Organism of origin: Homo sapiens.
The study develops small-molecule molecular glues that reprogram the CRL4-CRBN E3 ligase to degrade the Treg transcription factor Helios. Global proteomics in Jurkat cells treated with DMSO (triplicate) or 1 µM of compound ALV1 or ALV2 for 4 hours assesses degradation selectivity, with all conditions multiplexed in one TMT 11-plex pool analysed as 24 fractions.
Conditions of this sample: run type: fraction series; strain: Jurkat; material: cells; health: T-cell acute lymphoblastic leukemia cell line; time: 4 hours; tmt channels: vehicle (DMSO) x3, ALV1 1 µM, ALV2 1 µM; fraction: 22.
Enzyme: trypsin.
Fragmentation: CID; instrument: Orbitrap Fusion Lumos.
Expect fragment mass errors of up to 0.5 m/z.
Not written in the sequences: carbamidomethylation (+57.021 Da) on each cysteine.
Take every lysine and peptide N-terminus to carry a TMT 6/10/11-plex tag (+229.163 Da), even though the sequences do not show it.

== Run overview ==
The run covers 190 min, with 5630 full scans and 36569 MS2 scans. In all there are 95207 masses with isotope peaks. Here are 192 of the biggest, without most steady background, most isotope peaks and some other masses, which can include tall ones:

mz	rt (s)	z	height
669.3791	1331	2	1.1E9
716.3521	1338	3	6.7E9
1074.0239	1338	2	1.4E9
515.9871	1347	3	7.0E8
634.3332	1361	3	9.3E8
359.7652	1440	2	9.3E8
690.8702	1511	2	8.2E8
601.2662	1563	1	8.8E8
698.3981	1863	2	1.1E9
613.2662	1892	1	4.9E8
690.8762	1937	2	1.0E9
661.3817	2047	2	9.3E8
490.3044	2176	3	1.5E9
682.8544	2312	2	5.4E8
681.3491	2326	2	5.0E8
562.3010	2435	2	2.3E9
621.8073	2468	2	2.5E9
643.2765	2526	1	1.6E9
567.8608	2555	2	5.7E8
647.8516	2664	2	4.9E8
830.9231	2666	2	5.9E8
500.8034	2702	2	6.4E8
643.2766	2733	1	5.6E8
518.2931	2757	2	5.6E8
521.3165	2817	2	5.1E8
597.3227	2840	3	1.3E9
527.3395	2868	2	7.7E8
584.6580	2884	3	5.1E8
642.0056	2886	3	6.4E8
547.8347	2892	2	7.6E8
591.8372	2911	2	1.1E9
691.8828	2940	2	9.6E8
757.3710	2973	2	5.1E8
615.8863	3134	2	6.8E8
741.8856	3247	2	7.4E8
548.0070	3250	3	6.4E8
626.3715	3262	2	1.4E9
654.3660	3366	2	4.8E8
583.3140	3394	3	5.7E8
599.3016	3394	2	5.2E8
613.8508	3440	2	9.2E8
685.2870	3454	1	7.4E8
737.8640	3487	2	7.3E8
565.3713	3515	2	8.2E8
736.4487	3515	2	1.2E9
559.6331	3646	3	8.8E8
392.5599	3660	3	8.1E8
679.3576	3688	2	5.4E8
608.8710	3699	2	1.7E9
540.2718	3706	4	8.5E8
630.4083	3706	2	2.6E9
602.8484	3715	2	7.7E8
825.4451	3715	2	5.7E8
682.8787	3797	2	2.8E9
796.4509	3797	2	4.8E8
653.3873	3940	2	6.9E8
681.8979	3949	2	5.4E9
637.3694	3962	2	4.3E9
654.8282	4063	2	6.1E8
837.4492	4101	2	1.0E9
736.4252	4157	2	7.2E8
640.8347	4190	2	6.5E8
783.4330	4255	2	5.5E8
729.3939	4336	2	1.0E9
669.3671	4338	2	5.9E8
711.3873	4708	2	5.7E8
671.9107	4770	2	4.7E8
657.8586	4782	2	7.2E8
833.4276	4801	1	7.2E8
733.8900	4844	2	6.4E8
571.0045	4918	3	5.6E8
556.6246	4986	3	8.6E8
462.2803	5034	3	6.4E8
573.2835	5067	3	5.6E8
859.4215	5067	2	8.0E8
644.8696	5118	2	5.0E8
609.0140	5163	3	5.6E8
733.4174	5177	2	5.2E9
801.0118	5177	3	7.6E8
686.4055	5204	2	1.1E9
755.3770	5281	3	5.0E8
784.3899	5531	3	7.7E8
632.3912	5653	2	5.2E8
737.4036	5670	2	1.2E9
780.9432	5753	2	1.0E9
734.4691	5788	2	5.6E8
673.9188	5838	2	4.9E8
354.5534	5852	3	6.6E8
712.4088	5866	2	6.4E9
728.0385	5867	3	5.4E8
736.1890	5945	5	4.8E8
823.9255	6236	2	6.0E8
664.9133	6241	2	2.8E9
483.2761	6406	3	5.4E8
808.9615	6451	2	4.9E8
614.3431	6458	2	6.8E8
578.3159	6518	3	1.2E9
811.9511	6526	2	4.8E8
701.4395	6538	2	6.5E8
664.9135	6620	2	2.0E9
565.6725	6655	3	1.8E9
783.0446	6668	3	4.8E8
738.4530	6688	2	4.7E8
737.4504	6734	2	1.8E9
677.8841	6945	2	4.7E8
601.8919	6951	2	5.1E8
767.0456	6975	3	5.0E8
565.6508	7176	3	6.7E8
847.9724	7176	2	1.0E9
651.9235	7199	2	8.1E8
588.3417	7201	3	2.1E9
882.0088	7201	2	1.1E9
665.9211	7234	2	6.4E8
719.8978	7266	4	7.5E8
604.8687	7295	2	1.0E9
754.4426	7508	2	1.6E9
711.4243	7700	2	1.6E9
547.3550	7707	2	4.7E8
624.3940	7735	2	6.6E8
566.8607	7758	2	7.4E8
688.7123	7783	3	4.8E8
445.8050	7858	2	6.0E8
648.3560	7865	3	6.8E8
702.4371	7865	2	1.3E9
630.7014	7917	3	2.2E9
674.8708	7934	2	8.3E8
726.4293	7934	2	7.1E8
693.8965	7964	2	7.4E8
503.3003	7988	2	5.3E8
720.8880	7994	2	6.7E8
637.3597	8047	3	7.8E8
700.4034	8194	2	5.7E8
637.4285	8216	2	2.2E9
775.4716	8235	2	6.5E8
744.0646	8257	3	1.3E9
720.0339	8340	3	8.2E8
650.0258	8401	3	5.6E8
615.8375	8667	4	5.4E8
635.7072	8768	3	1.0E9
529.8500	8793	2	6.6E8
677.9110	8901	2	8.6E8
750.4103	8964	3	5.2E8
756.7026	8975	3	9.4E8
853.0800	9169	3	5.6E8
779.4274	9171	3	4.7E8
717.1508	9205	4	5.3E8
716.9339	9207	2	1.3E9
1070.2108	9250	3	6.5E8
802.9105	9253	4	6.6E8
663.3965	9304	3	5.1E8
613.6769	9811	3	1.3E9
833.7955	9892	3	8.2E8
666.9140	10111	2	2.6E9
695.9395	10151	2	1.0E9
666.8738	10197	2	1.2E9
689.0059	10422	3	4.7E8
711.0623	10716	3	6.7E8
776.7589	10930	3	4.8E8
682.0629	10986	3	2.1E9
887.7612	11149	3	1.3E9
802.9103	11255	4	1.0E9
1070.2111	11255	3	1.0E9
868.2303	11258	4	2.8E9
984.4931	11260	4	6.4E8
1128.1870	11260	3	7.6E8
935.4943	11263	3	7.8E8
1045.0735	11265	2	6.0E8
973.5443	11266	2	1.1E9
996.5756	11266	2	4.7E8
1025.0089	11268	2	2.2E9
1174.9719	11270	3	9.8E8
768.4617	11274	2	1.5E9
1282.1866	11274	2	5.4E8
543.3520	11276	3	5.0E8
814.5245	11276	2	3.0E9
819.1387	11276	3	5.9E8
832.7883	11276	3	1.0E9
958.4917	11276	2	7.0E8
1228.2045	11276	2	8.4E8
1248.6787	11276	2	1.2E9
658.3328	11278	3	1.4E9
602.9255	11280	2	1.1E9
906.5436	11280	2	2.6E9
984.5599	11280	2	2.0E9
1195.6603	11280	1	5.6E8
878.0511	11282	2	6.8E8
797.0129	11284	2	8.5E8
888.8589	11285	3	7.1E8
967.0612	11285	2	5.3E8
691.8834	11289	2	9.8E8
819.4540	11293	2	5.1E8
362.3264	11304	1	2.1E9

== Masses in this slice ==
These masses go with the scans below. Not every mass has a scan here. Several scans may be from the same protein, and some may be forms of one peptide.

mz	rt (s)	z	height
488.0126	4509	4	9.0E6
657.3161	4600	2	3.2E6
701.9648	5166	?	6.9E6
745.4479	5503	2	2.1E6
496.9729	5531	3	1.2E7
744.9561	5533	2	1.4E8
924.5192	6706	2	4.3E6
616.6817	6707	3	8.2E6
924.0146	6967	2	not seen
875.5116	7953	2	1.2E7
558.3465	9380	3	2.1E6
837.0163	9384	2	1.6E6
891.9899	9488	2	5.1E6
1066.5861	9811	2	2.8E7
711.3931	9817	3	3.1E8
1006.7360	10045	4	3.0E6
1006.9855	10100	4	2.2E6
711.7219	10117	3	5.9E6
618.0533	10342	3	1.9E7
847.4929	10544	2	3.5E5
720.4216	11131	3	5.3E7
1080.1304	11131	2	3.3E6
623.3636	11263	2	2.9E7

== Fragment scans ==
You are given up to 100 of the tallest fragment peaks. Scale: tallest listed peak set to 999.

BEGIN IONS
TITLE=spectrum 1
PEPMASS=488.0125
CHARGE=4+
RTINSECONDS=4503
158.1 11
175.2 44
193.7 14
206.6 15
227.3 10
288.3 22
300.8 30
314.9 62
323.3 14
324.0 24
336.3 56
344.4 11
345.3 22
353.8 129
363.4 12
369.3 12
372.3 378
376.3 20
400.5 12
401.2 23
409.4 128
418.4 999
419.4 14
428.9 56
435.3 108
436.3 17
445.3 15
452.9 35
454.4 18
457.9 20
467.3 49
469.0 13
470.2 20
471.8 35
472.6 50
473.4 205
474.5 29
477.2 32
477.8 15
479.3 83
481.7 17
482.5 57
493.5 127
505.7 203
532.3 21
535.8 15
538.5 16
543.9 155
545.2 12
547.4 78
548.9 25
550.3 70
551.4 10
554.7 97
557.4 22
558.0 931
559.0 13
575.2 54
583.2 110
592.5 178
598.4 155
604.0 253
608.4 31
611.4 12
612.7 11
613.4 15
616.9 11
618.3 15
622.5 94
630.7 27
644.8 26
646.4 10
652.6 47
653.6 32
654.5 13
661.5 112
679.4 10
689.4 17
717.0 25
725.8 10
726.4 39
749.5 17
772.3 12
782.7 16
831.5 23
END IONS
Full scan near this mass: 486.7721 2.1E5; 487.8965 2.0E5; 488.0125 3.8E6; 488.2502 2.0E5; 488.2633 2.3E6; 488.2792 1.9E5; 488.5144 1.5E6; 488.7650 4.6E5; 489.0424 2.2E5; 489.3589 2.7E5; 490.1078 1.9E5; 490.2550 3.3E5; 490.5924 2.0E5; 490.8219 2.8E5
Shortlist:
  RIEDLEEERDFLR [99%]
From: Coiled-coil domain-containing protein 106 (CCDC106, Q9BWC9)
Labelled peaks: y1 at 175.2 | y2 at 288.3 | y5²⁺ at 353.8 | b4²⁺ at 372.3 | y6-H2O²⁺ at 409.4 | y6²⁺ at 418.4 | y3 at 435.3 | y3 M+1 at 436.3 | b6²⁺ at 493.5 | b10³⁺ at 505.7 | y4-H2O at 532.3 | y8²⁺ at 547.4 | y4 at 550.3 | y4 M+1 at 551.4 | b11³⁺ at 554.7 | b7²⁺ at 558.0 | b12³⁺ at 592.5 | y9²⁺ at 604.0 | b8²⁺ at 622.5 | y10²⁺ at 661.5 | b11²⁺ at 831.5

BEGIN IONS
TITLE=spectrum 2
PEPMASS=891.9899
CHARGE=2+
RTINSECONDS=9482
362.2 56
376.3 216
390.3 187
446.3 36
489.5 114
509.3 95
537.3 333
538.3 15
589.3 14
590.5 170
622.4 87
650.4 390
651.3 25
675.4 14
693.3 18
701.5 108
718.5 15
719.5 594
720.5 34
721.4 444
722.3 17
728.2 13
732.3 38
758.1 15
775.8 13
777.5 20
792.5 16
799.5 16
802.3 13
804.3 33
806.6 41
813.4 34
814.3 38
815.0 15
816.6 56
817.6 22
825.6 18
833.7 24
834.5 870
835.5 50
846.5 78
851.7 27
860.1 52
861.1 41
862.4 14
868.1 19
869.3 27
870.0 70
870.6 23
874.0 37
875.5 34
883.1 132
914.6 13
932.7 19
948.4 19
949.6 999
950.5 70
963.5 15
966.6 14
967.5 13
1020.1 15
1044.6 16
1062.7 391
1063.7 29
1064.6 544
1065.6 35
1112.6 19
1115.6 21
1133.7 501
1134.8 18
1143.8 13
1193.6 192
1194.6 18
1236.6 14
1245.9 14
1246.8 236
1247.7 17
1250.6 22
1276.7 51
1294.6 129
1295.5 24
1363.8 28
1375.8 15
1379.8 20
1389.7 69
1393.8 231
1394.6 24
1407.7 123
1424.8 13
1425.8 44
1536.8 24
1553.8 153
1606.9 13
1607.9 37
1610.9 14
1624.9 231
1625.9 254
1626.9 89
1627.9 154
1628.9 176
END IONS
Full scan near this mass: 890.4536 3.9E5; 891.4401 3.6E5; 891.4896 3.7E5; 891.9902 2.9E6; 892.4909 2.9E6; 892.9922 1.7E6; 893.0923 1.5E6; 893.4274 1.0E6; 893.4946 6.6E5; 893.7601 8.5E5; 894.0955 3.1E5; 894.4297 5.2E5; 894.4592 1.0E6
Shortlist:
  CFLALDDETLK [99%]
From: Coiled-coil domain-containing protein 106 (CCDC106, Q9BWC9)
Labelled peaks: a1 at 362.2 | y1 at 376.3 | b1 at 390.3 | y2 at 489.5 | a2 at 509.3 | b2 at 537.3 | b2 M+1 at 538.3 | y3 at 590.5 | a3 at 622.4 | b3 at 650.4 | b3 M+1 at 651.3 | y4-H2O at 701.5 | y4 at 719.5 | y4 M+1 at 720.5 | b4 at 721.4 | b4 M+1 at 722.3 | a5 at 806.6 | y5 at 834.5 | y5 M+1 at 835.5 | precursor-H2O²⁺ at 883.1 | y6 at 949.6 | y6 M+1 at 950.5 | y7 at 1062.7 | y7 M+1 at 1063.7 | b7 at 1064.6 | b7 M+1 at 1065.6 | y8-H2O at 1115.6 | y8 at 1133.7 | y8 M+1 at 1134.8 | b8 at 1193.6 | b8 M+1 at 1194.6 | y9 at 1246.8 | y9 M+1 at 1247.7 | b9-H2O at 1276.7 | b9 at 1294.6 | b9 M+1 at 1295.5 | b10-H2O at 1389.7 | y10 at 1393.8 | b10 at 1407.7

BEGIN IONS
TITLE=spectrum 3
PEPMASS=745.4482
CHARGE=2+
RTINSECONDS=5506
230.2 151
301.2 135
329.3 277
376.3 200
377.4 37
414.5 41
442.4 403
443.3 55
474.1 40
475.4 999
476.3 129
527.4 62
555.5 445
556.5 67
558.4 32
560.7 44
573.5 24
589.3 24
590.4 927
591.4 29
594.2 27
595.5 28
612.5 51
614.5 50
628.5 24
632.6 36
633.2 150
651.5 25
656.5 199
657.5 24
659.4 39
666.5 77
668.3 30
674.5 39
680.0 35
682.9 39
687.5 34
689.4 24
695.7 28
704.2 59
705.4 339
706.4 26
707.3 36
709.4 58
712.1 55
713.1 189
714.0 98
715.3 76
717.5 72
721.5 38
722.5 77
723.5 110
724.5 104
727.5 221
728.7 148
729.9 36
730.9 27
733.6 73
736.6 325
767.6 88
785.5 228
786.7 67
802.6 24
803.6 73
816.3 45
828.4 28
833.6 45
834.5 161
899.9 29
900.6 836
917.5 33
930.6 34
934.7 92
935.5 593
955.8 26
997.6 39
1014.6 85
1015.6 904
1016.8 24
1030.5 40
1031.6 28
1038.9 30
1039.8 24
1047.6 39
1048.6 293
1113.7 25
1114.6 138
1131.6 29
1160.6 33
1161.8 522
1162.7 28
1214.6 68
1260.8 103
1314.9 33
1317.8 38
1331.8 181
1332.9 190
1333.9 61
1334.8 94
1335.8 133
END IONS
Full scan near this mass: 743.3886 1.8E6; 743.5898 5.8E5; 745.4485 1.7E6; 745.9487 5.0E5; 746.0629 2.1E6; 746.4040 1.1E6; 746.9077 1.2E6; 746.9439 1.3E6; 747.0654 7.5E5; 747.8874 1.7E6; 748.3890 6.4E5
Shortlist:
  VLITEN(+0.98)DVK [99%]
From: ATPase WRNIP1 (WRNIP1, Q96S55)
Labelled peaks: a1 at 301.2 | b1 at 329.3 | y1 at 376.3 | y1 M+1 at 377.4 | b2 at 442.4 | b2 M+1 at 443.3 | y2 at 475.4 | y2 M+1 at 476.3 | a3 at 527.4 | b3 at 555.5 | b3 M+1 at 556.5 | y3 at 590.4 | y3 M+1 at 591.4 | a4 at 628.5 | b4 at 656.5 | b4 M+1 at 657.5 | y4 at 705.4 | y4 M+1 at 706.4 | precursor-H2O²⁺ at 736.6 | b5-H2O at 767.6 | b5 at 785.5 | b5 M+1 at 786.7 | y5 at 834.5 | b6 at 900.6 | y6-H2O at 917.5 | y6 at 935.5 | b7-H2O at 997.6 | b7 at 1015.6 | b7 M+1 at 1016.8 | y7-H2O at 1030.5 | y7 at 1048.6 | b8 at 1114.6 | y8 at 1161.8 | y8 M+1 at 1162.7

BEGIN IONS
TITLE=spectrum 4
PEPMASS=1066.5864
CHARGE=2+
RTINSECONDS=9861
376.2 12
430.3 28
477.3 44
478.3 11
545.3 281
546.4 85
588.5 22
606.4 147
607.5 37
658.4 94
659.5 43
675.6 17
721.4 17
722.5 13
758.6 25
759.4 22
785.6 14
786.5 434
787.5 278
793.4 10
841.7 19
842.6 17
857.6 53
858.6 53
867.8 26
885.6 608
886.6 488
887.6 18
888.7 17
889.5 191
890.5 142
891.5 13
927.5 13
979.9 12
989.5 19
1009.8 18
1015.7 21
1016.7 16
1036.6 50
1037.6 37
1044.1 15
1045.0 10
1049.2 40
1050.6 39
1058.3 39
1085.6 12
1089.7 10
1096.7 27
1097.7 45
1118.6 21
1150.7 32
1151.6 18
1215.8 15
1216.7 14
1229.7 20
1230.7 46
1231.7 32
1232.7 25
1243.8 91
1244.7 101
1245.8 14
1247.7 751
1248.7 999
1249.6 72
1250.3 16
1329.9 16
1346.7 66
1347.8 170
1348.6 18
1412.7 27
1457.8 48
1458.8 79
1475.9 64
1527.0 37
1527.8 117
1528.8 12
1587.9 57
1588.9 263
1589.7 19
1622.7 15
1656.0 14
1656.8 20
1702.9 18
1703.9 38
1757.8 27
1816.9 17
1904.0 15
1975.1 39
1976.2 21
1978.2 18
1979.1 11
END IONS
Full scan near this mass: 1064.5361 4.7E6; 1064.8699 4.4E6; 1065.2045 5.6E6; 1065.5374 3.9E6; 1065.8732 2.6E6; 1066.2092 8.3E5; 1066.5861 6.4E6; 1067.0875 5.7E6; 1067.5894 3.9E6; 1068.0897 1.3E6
Shortlist:
  SLDIQVPNFPADETK [99%]
From: Glutamine--tRNA ligase (QARS1, P47897)
Labelled peaks: b2 at 430.3 | y2 at 477.3 | y2 M+1 at 478.3 | b3 at 545.3 | b3 M+1 at 546.4 | y3-H2O at 588.5 | y3 at 606.4 | y3 M+1 at 607.5 | b4 at 658.4 | b4 M+1 at 659.5 | y4 at 721.4 | a5 at 758.6 | b5 at 786.5 | b5 M+1 at 787.5 | a6 at 857.6 | b6 at 885.6 | y6 at 889.5 | y7 at 1036.6 | y7 M+1 at 1037.6 | b8 at 1096.7 | y8 at 1150.7 | y8 M+1 at 1151.6 | y9-H2O at 1229.7 | y9-NH3 at 1230.7 | y9-NH3 M+1 at 1231.7 | b9 at 1243.8 | y9 at 1247.7 | y10 at 1346.7 | y11-NH3 at 1457.8 | b12 at 1527.0 | y12 at 1587.9

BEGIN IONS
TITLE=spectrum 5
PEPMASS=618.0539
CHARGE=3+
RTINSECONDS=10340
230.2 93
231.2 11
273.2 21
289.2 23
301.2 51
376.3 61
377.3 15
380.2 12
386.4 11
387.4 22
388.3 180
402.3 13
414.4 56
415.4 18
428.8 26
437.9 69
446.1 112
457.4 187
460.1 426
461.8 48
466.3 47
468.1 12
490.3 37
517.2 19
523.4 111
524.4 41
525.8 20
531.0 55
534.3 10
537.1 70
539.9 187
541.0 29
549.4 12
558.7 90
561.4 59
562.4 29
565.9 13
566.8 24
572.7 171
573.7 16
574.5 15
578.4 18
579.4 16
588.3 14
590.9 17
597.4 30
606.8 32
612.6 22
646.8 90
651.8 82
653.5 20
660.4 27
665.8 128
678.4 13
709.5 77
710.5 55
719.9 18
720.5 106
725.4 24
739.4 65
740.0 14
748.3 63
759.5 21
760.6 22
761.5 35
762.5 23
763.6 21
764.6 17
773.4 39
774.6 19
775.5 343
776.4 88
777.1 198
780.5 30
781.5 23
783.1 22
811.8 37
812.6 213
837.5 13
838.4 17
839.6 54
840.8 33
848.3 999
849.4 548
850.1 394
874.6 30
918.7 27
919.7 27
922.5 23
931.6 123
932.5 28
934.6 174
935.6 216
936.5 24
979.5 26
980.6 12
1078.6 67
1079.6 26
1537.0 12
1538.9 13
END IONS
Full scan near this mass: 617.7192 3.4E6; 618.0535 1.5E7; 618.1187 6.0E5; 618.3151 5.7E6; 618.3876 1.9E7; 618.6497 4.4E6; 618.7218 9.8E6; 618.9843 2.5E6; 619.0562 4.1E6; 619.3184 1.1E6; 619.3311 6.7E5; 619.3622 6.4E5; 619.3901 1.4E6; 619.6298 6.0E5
Shortlist:
  ALFKPGAWFK [99%]
From: Bystin (BYSL, Q13895)
Labelled peaks: a1 at 273.2 | b1 at 301.2 | y1 at 376.3 | y1 M+1 at 377.3 | b2 at 414.4 | b2 M+1 at 415.4 | b4²⁺ at 460.1 | y2 at 523.4 | y2 M+1 at 524.4 | b6²⁺ at 537.1 | b3 at 561.4 | b3 M+1 at 562.4 | b7²⁺ at 572.7 | y7²⁺ at 646.8 | b8²⁺ at 665.8 | y3 at 709.5 | y4 at 780.5 | y5 at 837.5 | b4 at 918.7 | y6 at 934.6

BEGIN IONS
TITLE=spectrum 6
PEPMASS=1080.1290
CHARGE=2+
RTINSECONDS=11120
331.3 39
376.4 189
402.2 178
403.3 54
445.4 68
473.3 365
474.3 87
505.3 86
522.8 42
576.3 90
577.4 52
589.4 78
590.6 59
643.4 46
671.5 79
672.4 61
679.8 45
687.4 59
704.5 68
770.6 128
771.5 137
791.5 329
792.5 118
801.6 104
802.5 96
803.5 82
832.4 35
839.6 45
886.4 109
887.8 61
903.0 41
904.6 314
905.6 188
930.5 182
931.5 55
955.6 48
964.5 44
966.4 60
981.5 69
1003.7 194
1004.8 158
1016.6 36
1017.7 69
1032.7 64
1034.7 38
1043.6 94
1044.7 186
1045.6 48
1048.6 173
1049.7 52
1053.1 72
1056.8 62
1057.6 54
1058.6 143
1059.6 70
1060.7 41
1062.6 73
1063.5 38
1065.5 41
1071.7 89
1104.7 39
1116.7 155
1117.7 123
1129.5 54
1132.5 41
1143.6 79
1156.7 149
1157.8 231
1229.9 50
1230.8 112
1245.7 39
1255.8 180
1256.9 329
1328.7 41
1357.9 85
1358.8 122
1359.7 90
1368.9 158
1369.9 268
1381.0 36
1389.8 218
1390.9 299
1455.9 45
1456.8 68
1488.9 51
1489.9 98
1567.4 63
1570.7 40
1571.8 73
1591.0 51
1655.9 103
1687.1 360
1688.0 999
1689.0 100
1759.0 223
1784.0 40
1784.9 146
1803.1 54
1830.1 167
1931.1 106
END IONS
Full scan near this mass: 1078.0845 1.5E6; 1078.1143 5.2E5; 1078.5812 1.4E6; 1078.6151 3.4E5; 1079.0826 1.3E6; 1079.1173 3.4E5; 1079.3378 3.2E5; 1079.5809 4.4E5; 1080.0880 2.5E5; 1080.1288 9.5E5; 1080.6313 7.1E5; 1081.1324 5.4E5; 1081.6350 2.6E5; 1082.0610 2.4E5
Shortlist:
  TAAPTVCLLVLSQAEK [99%]
From: Fanconi anemia group I protein (FANCI, Q9NVI1)
Labelled peaks: b1 at 331.3 | y1 at 376.4 | b2 at 402.2 | b2 M+1 at 403.3 | a3 at 445.4 | b3 at 473.3 | b3 M+1 at 474.3 | y2 at 505.3 | y3 at 576.3 | a5 at 643.4 | b5 at 671.5 | y4-NH3 at 687.4 | y4 at 704.5 | b6 at 770.6 | y5 at 791.5 | y5 M+1 at 792.5 | y6 at 904.6 | y6 M+1 at 905.6 | b7 at 930.5 | b7 M+1 at 931.5 | y7 at 1003.7 | y7 M+1 at 1004.8 | b8 at 1043.6 | y8 at 1116.7 | y8 M+1 at 1117.7 | b9 at 1156.7 | y9 at 1229.9 | b10 at 1255.8 | b11 at 1368.9 | y10 at 1389.8 | b12 at 1455.9 | y11 at 1488.9 | y13 at 1687.1 | b15 at 1784.0

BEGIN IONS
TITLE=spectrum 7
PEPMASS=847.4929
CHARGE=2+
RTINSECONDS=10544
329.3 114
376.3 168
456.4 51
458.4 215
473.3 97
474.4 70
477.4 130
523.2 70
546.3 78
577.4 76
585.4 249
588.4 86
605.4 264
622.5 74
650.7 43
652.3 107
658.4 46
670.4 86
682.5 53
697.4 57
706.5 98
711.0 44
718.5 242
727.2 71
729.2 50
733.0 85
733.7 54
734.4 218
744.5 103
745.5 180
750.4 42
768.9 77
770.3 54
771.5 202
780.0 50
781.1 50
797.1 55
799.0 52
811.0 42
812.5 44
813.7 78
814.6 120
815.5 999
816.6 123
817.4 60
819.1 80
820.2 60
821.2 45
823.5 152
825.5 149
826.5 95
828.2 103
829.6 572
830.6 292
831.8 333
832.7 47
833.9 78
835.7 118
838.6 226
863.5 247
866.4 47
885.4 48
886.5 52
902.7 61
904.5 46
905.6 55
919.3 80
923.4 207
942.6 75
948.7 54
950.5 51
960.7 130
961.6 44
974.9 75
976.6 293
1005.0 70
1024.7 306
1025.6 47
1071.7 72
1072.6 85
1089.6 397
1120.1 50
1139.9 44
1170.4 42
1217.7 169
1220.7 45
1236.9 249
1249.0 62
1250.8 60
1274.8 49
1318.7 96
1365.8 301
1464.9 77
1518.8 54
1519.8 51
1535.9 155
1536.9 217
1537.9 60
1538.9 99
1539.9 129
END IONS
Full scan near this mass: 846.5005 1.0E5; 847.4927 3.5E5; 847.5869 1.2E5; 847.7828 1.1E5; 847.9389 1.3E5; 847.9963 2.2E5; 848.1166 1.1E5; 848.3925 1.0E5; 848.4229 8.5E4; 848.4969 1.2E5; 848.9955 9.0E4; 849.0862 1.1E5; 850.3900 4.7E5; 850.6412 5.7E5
Shortlist:
  VEFEELLQTK [99%]
From: PDZ domain-containing protein 8 (PDZD8, Q8NEN9)
Labelled peaks: b1 at 329.3 | y1 at 376.3 | b2 at 458.4 | y2 at 477.4 | a3 at 577.4 | y3-NH3 or b3-NH3 at 588.4 | y3 or b3 at 605.4 | a4 at 706.5 | y4 at 718.5 | b4 at 734.4 | y5-NH3 at 814.6 | y5 at 831.8 | y5 M+1 at 832.7 | precursor-H2O²⁺ at 838.6 | b5 at 863.5 | y6-H2O at 942.6 | y6 at 960.7 | y6 M+1 at 961.6 | b6 at 976.6 | y7-NH3 or b7-NH3 at 1072.6 | y7 at 1089.6 | b8 at 1217.7 | y8 at 1236.9 | b9 at 1318.7 | y9 at 1365.8

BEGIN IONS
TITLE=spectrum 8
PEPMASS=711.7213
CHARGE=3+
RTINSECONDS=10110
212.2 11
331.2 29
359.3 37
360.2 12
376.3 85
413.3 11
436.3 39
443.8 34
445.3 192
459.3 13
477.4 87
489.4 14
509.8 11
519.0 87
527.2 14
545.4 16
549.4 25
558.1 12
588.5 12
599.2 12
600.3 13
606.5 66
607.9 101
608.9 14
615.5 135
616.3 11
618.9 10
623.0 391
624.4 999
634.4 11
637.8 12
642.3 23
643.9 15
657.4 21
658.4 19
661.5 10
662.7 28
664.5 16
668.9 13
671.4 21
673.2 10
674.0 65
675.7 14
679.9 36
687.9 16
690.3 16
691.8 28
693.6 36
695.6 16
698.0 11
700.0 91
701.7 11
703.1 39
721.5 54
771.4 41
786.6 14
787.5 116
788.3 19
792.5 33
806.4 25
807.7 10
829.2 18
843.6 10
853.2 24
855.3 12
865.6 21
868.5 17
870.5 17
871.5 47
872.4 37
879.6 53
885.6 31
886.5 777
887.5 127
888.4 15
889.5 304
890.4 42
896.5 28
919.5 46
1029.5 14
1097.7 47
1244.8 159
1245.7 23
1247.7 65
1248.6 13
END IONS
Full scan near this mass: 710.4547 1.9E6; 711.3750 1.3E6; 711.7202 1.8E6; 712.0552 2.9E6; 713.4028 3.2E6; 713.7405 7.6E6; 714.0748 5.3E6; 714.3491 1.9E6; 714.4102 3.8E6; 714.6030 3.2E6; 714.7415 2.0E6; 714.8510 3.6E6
Against scan 4, the neutral mass is about 0.98 Da heavier. Recurring here: that scan's y2, y3, y4, y6 and y9.
Shortlist:
  SLDIQ(+0.98)VPNFPADETK [98%]
From: Glutamine--tRNA ligase (QARS1, P47897)
Labelled peaks: y1-NH3 at 359.3 | y1-NH3 M+1 at 360.2 | y1 at 376.3 | y6²⁺ at 445.3 | y2 at 477.4 | y7²⁺ at 519.0 | b8²⁺ at 549.4 | y3 at 606.5 | y9-H2O²⁺ at 615.5 | b9²⁺ at 623.0 | y9²⁺ at 624.4 | b10²⁺ at 671.4 | y10²⁺ at 674.0 | y4 at 721.5 | b5 at 787.5 | b5 M+1 at 788.3 | y5 at 792.5 | b14²⁺ at 879.6 | b6 at 886.5 | b6 M+1 at 887.5 | y6 at 889.5 | y6 M+1 at 890.4 | b8 at 1097.7 | b9 at 1244.8 | b9 M+1 at 1245.7 | y9 at 1247.7 | y9 M+1 at 1248.6

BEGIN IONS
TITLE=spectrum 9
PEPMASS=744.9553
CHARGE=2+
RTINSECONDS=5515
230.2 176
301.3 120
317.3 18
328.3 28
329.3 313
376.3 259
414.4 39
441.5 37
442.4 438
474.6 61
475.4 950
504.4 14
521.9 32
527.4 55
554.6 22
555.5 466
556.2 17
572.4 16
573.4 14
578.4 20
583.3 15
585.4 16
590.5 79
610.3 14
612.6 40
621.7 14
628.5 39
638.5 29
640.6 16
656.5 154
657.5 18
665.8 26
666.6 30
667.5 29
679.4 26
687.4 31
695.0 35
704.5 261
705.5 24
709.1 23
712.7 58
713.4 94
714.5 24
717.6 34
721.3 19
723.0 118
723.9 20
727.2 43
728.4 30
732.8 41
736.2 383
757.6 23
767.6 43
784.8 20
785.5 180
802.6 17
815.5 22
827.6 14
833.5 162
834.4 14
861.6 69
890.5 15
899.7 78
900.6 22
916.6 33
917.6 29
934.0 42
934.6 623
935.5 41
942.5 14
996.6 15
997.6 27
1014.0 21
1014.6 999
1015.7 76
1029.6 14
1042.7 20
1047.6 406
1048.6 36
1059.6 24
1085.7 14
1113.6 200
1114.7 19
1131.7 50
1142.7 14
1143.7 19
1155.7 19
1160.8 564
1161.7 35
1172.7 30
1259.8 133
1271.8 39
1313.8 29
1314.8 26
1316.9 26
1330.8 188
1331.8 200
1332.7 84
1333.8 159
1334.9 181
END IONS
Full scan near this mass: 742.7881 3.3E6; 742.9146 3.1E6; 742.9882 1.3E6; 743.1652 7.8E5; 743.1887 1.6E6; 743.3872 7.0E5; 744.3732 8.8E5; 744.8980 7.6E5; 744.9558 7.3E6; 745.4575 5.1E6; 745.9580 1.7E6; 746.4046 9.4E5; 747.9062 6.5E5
Compared with scan 3, this peptide measures about 0.99 Da lighter. Shared peaks include scan 3's b1, b2, b3, b4, b5, y1, y2 and y3.
Shortlist:
  VLITENDVK [99%]
From: ATPase WRNIP1 (WRNIP1, Q96S55)
Labelled peaks: a1 at 301.3 | b1 at 329.3 | y1 at 376.3 | a2 at 414.4 | b2 at 442.4 | y2 at 475.4 | a3 at 527.4 | b3 at 555.5 | y3 at 590.5 | a4 at 628.5 | b4-H2O at 638.5 | b4 at 656.5 | b4 M+1 at 657.5 | y4-NH3 at 687.4 | y4 at 704.5 | y4 M+1 at 705.5 | precursor-H2O²⁺ at 736.2 | a5 at 757.6 | b5-H2O at 767.6 | b5 at 785.5 | y5-H2O at 815.5 | y5 at 833.5 | y5 M+1 at 834.4 | b6 at 899.7 | b6 M+1 at 900.6 | y6-H2O at 916.6 | y6 at 934.6 | y6 M+1 at 935.5 | b7-NH3 at 997.6 | b7 at 1014.6 | b7 M+1 at 1015.7 | y7 at 1047.6 | y7 M+1 at 1048.6 | b8 at 1113.6 | b8 M+1 at 1114.7 | y8 at 1160.8 | y8 M+1 at 1161.7

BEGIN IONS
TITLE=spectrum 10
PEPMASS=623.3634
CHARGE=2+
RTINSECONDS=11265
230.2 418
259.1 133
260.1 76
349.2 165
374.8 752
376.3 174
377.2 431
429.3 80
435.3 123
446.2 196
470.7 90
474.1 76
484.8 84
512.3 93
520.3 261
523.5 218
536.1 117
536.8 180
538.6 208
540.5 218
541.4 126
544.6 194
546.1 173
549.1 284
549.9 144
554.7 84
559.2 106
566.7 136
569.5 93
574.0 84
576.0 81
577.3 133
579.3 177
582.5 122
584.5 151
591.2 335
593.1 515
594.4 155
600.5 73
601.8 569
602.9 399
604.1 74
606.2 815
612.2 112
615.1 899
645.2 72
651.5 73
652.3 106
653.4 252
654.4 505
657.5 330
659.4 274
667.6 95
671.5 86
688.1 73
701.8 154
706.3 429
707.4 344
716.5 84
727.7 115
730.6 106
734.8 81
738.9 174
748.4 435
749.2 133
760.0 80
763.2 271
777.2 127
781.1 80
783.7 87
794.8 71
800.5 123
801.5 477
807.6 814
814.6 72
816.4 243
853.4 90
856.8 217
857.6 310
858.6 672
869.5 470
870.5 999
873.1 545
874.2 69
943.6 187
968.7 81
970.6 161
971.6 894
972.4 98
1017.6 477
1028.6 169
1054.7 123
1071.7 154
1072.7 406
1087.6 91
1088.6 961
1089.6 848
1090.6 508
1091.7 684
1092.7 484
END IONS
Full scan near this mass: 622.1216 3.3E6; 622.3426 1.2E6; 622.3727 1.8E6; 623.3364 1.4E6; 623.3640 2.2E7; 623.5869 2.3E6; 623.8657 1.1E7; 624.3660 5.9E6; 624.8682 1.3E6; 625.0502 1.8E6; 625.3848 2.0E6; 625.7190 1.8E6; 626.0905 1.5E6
Shortlist:
  FYLFGLTR [90%]
From: T-cell surface glycoprotein CD1c (CD1C, P29017)
Labelled peaks: y2-NH3 at 259.1 | a1 at 349.2 | b1 at 377.2 | y7²⁺ at 435.3 | y4 at 446.2 | a2 at 512.3 | y5 at 593.1 | b3 at 653.4 | y6 at 706.3 | b4 at 800.5 | b5 at 857.6 | y7 at 869.5 | b6 at 970.6 | b7 at 1071.7

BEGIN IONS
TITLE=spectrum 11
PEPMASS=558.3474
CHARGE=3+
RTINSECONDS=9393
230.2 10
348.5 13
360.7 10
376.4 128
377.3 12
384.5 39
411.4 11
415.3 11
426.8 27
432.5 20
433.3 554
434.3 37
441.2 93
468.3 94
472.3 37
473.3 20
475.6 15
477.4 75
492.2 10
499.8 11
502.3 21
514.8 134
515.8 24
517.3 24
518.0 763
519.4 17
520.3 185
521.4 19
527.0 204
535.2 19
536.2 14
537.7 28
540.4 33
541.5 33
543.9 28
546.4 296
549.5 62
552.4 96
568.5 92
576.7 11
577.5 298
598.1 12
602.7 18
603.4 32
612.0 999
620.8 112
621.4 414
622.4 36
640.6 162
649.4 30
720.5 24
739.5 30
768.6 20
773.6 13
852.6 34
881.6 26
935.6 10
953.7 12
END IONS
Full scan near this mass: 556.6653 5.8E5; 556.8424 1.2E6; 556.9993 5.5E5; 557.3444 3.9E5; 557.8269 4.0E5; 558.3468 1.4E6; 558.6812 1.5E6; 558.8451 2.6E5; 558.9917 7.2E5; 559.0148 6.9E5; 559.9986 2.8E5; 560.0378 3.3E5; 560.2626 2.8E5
Shortlist:
  IDPALLTVTSGK [99%]
From: Natural cytotoxicity triggering receptor 3 ligand 1 (NCR3LG1, Q68D85)
Labelled peaks: y1 at 376.4 | y1 M+1 at 377.3 | b6²⁺ at 426.8 | y2 at 433.3 | y2 M+1 at 434.3 | y7²⁺ or b7-H2O²⁺ at 468.3 | b7²⁺ at 477.4 | y3-H2O at 502.3 | b8-H2O²⁺ at 518.0 | y3 at 520.3 | y3 M+1 at 521.4 | b8²⁺ at 527.0 | precursor-H2O³⁺ at 552.4 | b9-H2O²⁺ at 568.5 | b9²⁺ at 577.5 | y4-H2O at 603.4 | b10-H2O²⁺ at 612.0 | b10²⁺ at 620.8 | y4 at 621.4 | y4 M+1 at 622.4 | b11-H2O²⁺ at 640.6 | b11²⁺ at 649.4 | y5 at 720.5 | b5 at 739.5 | b6 at 852.6

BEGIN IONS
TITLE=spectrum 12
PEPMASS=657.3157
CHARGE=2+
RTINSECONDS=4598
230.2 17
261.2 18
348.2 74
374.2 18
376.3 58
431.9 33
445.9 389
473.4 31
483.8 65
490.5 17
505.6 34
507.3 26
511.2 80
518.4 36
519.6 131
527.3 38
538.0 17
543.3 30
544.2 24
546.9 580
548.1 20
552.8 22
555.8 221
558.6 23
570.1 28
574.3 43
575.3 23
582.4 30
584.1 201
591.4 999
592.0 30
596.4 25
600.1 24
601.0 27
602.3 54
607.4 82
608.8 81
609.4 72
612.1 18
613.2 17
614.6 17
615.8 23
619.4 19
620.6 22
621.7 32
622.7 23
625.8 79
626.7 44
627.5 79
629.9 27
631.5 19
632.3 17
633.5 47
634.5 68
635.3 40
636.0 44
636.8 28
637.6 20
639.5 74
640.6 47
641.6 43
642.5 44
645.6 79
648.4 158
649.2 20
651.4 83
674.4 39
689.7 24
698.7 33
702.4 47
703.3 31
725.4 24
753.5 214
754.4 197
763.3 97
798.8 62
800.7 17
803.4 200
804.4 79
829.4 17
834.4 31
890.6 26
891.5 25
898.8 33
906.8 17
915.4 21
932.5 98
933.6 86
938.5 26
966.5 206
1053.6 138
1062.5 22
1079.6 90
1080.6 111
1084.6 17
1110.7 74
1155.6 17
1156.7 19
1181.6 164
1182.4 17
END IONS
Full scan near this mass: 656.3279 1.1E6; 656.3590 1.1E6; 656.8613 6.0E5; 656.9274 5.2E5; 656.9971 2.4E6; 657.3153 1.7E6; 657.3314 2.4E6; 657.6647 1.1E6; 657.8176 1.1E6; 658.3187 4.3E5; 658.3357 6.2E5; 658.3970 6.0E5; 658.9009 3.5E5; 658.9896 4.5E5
Shortlist:
  IAEMEYSGAN [99%]
From: Bystin (BYSL, Q13895)
Labelled peaks: y3 at 261.2 | y4 at 348.2 | y5 at 511.2 | b3 at 543.3 | precursor-H2O²⁺ at 648.4 | b4 at 674.4 | b5 at 803.4 | b5 M+1 at 804.4 | b6 at 966.5 | b7 at 1053.6 | b8 at 1110.7 | b9 at 1181.6

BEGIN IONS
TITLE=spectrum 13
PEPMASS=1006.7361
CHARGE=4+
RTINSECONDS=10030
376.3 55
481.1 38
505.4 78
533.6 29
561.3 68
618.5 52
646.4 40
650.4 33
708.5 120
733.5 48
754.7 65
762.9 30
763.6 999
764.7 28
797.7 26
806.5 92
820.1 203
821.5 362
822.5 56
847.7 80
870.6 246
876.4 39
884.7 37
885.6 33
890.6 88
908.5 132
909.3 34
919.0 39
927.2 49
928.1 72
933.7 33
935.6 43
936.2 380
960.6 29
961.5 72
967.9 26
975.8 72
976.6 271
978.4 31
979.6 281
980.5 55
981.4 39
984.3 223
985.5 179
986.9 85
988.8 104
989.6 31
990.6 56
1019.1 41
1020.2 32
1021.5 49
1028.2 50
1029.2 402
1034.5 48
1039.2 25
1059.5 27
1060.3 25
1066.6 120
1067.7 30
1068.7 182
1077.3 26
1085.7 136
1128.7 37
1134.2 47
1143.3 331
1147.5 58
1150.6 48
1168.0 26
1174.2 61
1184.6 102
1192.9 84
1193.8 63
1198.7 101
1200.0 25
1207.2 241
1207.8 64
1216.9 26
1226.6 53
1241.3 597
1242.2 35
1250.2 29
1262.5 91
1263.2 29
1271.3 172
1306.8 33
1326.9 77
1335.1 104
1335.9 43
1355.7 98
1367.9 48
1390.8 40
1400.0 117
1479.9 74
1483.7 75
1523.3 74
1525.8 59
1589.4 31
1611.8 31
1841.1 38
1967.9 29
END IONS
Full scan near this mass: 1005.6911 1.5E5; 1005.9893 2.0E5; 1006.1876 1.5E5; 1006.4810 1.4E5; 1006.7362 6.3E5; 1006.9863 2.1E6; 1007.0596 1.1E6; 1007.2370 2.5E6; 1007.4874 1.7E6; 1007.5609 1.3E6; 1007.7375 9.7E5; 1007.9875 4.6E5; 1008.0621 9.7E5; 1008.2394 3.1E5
Shortlist:
  DSEFISASCEQQQDISVMTIPEHSDINDLEK [99%]
From: DNA-binding protein RFX7 (RFX7, Q2KHR2)
Labelled peaks: y1 at 376.3 | y2 at 505.4 | b3 at 561.3 | y3 at 618.5 | y9²⁺ at 650.4 | b4 at 708.5 | y4 at 733.5 | y11²⁺ at 763.6 | b12²⁺ at 806.5 | y12²⁺ at 820.1 | b5 at 821.5 | b5 M+1 at 822.5 | y5 or y20³⁺ at 847.7 | y13²⁺ or b13²⁺ at 870.6 | b6-H2O or y21³⁺ at 890.6 | b6 at 908.5 | b6 M+1 at 909.3 | y14²⁺ at 936.2 | y6 at 960.6 | b7-H2O at 961.5 | y15-H2O²⁺ at 976.6 | b7 at 979.6 | b7 M+1 at 980.5 | b15²⁺ at 984.3 | y23³⁺ at 986.9 | b16²⁺ at 1028.2 | y16²⁺ at 1029.2 | b8 at 1066.6 | b8 M+1 at 1067.7 | b17-H2O²⁺ or y26³⁺ at 1068.7 | y17²⁺ at 1085.7 | y18²⁺ or b18²⁺ at 1143.3 | b19-H2O²⁺ at 1184.6 | y19²⁺ at 1207.2 | b9 at 1226.6 | b20-H2O²⁺ at 1241.3 | b20²⁺ at 1250.2 | y20-H2O²⁺ at 1262.5 | y20²⁺ at 1271.3 | y21²⁺ at 1335.1 | b10 at 1355.7 | y22²⁺ at 1400.0 | y23²⁺ at 1479.9 | b11 at 1483.7 | y24²⁺ at 1523.3 | y11 at 1525.8 | b26²⁺ at 1589.4 | b12 at 1611.8 | b15 at 1967.9

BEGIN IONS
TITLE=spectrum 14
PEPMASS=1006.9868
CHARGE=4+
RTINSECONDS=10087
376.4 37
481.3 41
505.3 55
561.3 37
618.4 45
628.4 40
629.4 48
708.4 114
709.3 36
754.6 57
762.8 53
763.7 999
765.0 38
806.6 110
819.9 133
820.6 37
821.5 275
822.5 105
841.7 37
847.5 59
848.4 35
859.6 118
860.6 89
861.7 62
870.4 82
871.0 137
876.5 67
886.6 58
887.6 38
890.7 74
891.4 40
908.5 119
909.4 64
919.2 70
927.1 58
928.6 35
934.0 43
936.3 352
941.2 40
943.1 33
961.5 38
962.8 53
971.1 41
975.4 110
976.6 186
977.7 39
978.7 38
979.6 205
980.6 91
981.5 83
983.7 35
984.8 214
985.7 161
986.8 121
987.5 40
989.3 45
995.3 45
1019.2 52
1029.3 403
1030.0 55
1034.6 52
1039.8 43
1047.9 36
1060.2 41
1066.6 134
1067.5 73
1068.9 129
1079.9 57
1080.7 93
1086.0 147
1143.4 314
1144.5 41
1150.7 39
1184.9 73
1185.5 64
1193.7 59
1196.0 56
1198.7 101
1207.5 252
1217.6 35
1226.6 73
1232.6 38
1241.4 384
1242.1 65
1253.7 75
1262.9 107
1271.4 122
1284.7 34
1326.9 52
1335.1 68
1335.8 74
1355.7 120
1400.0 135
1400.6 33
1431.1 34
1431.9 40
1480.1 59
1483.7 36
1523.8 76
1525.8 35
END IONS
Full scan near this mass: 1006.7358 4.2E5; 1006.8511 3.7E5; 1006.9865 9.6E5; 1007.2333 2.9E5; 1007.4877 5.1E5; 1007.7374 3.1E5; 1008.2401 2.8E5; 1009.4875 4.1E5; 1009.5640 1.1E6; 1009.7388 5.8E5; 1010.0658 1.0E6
Shortlist:
  DSEFISASCEQQQDISVMTIPEHSDINDLEK with an M+1 precursor [80%]
  DSEFISASCEQQQDISVMTIPEHSDIN(+0.98)DLEK [10%]
The extra dalton could be deamidation or an isotope peak.
From: DNA-binding protein RFX7 (RFX7, Q2KHR2)
Labelled peaks for the first candidate: y1 at 376.4 | y2 at 505.3 | b3 at 561.3 | y3 at 618.4 | b4 at 708.4 | b4 M+1 at 709.3 | y11²⁺ at 763.7 | b12²⁺ at 806.6 | y12²⁺ at 819.9 | b5 at 821.5 | b5 M+1 at 822.5 | y5 at 847.5 | y5 M+1 at 848.4 | y13²⁺ or b13²⁺ at 870.4 | b6 at 908.5 | b6 M+1 at 909.4 | y14²⁺ at 936.3 | b7-H2O at 961.5 | y15-H2O²⁺ at 976.6 | b7 at 979.6 | b7 M+1 at 980.6 | b15²⁺ at 984.8 | y16²⁺ at 1029.3 | b8 at 1066.6 | b8 M+1 at 1067.5 | y26³⁺ or b17-H2O²⁺ at 1068.9 | y17²⁺ at 1086.0 | y18²⁺ or b18²⁺ at 1143.4 | b19²⁺ at 1193.7 | y19²⁺ at 1207.5 | b9 at 1226.6 | b20-H2O²⁺ at 1241.4 | y20²⁺ at 1271.4 | b10 at 1355.7 | y22²⁺ at 1400.0 | b23²⁺ at 1431.9 | b11 at 1483.7 | y11 at 1525.8

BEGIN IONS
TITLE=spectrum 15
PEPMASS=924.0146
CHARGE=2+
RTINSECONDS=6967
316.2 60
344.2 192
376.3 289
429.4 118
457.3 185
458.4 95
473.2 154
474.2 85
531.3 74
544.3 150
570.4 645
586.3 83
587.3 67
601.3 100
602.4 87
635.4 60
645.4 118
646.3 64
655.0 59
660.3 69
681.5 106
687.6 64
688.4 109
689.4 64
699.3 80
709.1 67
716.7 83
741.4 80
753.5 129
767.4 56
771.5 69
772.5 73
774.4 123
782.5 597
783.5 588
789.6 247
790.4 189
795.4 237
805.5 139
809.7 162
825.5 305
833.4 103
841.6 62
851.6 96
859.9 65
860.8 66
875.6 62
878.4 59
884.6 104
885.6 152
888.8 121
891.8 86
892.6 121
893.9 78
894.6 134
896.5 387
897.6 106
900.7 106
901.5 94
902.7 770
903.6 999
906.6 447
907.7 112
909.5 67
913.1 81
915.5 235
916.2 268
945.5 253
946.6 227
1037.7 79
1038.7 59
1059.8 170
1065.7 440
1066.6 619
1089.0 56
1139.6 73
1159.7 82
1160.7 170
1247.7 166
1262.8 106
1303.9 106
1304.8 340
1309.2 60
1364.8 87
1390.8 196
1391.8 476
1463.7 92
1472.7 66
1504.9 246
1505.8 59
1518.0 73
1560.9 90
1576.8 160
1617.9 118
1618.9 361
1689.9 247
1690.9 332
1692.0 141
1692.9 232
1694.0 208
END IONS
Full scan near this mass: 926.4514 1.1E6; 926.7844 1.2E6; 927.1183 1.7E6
Shortlist:
  NLSGSTLYPVSNIPR [99%]
From: DNA-binding protein RFX7 (RFX7, Q2KHR2)
Labelled peaks: a1 at 316.2 | b1 at 344.2 | a2 at 429.4 | b2 at 457.3 | b3 at 544.3 | y5 at 586.3 | b4 at 601.3 | a5 at 660.3 | b5 at 688.4 | b5 M+1 at 689.4 | b6-H2O at 771.5 | b6-NH3 at 772.5 | y7 at 782.5 | b6 at 789.6 | b7-H2O at 884.6 | b7-NH3 at 885.6 | b7 at 902.7 | y8 at 945.5 | a8 at 1037.7 | b8 at 1065.7 | y10 at 1159.7 | y12 at 1303.9 | y13 at 1390.8

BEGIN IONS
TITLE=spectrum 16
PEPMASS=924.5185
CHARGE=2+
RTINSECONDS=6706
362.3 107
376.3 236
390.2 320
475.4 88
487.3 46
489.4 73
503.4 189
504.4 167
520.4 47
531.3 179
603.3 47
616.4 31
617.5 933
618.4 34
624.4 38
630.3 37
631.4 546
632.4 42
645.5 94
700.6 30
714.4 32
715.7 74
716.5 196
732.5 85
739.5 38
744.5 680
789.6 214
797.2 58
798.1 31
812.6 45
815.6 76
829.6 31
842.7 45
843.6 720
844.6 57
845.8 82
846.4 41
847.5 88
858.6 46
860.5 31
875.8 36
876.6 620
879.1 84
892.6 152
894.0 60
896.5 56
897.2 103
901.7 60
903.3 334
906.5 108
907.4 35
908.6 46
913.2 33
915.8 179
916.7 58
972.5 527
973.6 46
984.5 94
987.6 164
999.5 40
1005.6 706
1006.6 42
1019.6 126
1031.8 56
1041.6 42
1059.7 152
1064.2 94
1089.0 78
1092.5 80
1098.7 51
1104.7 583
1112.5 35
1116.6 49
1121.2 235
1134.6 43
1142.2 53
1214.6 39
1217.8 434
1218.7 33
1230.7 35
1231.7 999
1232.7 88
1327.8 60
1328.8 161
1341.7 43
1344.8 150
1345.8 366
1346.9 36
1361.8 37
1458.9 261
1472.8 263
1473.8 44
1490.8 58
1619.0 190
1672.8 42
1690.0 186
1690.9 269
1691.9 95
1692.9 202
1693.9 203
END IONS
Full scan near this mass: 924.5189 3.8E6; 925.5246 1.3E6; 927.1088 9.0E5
Shortlist:
  CIQLVESGDLQK [99%]
From: Fanconi anemia group I protein (FANCI, Q9NVI1)
Labelled peaks: a1 at 362.3 | y1 at 376.3 | b1 at 390.2 | a2 at 475.4 | y2-NH3 at 487.3 | b2 at 503.4 | y2 at 504.4 | a3 at 603.3 | y3 at 617.5 | y3 M+1 at 618.4 | b3 at 631.4 | b3 M+1 at 632.4 | y4-H2O at 714.4 | a4 at 716.5 | y4 at 732.5 | b4 at 744.5 | y5 at 789.6 | a5 at 815.6 | b5 at 843.6 | b5 M+1 at 844.6 | y6-H2O at 858.6 | y6 at 876.6 | precursor-H2O²⁺ at 915.8 | b6 at 972.5 | b6 M+1 at 973.6 | y7-H2O at 987.6 | y7 at 1005.6 | y7 M+1 at 1006.6 | b7-H2O at 1041.6 | b7 at 1059.7 | b8-H2O at 1098.7 | y8 at 1104.7 | b8 at 1116.6 | b9-NH3 at 1214.6 | y9 at 1217.8 | y9 M+1 at 1218.7 | b9 at 1231.7 | b9 M+1 at 1232.7 | y10-NH3 at 1328.8 | b10 at 1344.8 | y10 at 1345.8 | y10 M+1 at 1346.9 | y11 at 1458.9 | b11 at 1472.8 | b11 M+1 at 1473.8

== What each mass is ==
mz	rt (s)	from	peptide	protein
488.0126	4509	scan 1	RIEDLEEERDFLR	CCDC106
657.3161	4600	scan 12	IAEMEYSGAN	BYSL
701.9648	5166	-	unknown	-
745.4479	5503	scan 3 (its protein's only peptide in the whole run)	VLITEN(+0.98)DVK	WRNIP1 (rests on one peptide)
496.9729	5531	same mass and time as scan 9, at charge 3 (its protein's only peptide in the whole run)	VLITENDVK	WRNIP1 (rests on one peptide)
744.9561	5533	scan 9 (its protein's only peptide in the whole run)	VLITENDVK	WRNIP1 (rests on one peptide)
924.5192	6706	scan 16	CIQLVESGDLQK	FANCI
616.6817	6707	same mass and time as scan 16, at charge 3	CIQLVESGDLQK	FANCI
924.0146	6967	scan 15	NLSGSTLYPVSNIPR	RFX7
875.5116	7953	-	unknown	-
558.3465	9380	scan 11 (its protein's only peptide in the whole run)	IDPALLTVTSGK	NCR3LG1 (rests on one peptide)
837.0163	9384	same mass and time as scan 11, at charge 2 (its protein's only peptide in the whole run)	IDPALLTVTSGK	NCR3LG1 (rests on one peptide)
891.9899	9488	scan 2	CFLALDDETLK	CCDC106
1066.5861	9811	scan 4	SLDIQVPNFPADETK	QARS1
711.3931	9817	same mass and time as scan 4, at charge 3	SLDIQVPNFPADETK	QARS1
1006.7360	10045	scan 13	DSEFISASCEQQQDISVMTIPEHSDINDLEK	RFX7
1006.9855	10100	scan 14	DSEFISASCEQQQDISVMTIPEHSDINDLEK with an M+1 precursor (uncertain)	RFX7
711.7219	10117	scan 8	SLDIQ(+0.98)VPNFPADETK	QARS1
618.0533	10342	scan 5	ALFKPGAWFK	BYSL
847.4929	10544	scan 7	VEFEELLQTK	PDZD8
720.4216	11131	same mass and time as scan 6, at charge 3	TAAPTVCLLVLSQAEK	FANCI
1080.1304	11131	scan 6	TAAPTVCLLVLSQAEK	FANCI
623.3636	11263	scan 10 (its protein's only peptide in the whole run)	FYLFGLTR	CD1C (rests on one peptide)

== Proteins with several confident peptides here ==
- Scans 1 and 2: 2 peptides of Coiled-coil domain-containing protein 106 (CCDC106, Q9BWC9). These scans cover residues 78-90 and 250-260 of its 280 residues.
- Scans 5 and 12: 2 peptides of Bystin (BYSL, Q13895). These scans cover residues 279-288 and 329-338 of its 437 residues.
- Scans 6 and 16: 2 peptides of Fanconi anemia group I protein (FANCI, Q9NVI1). These scans cover residues 72-83 and 1079-1094 of its 1328 residues.
- Scans 13, 14 and 15: 2 peptides of DNA-binding protein RFX7 (RFX7, Q2KHR2). These scans cover residues 788-818 and 1176-1190 of its 1460 residues.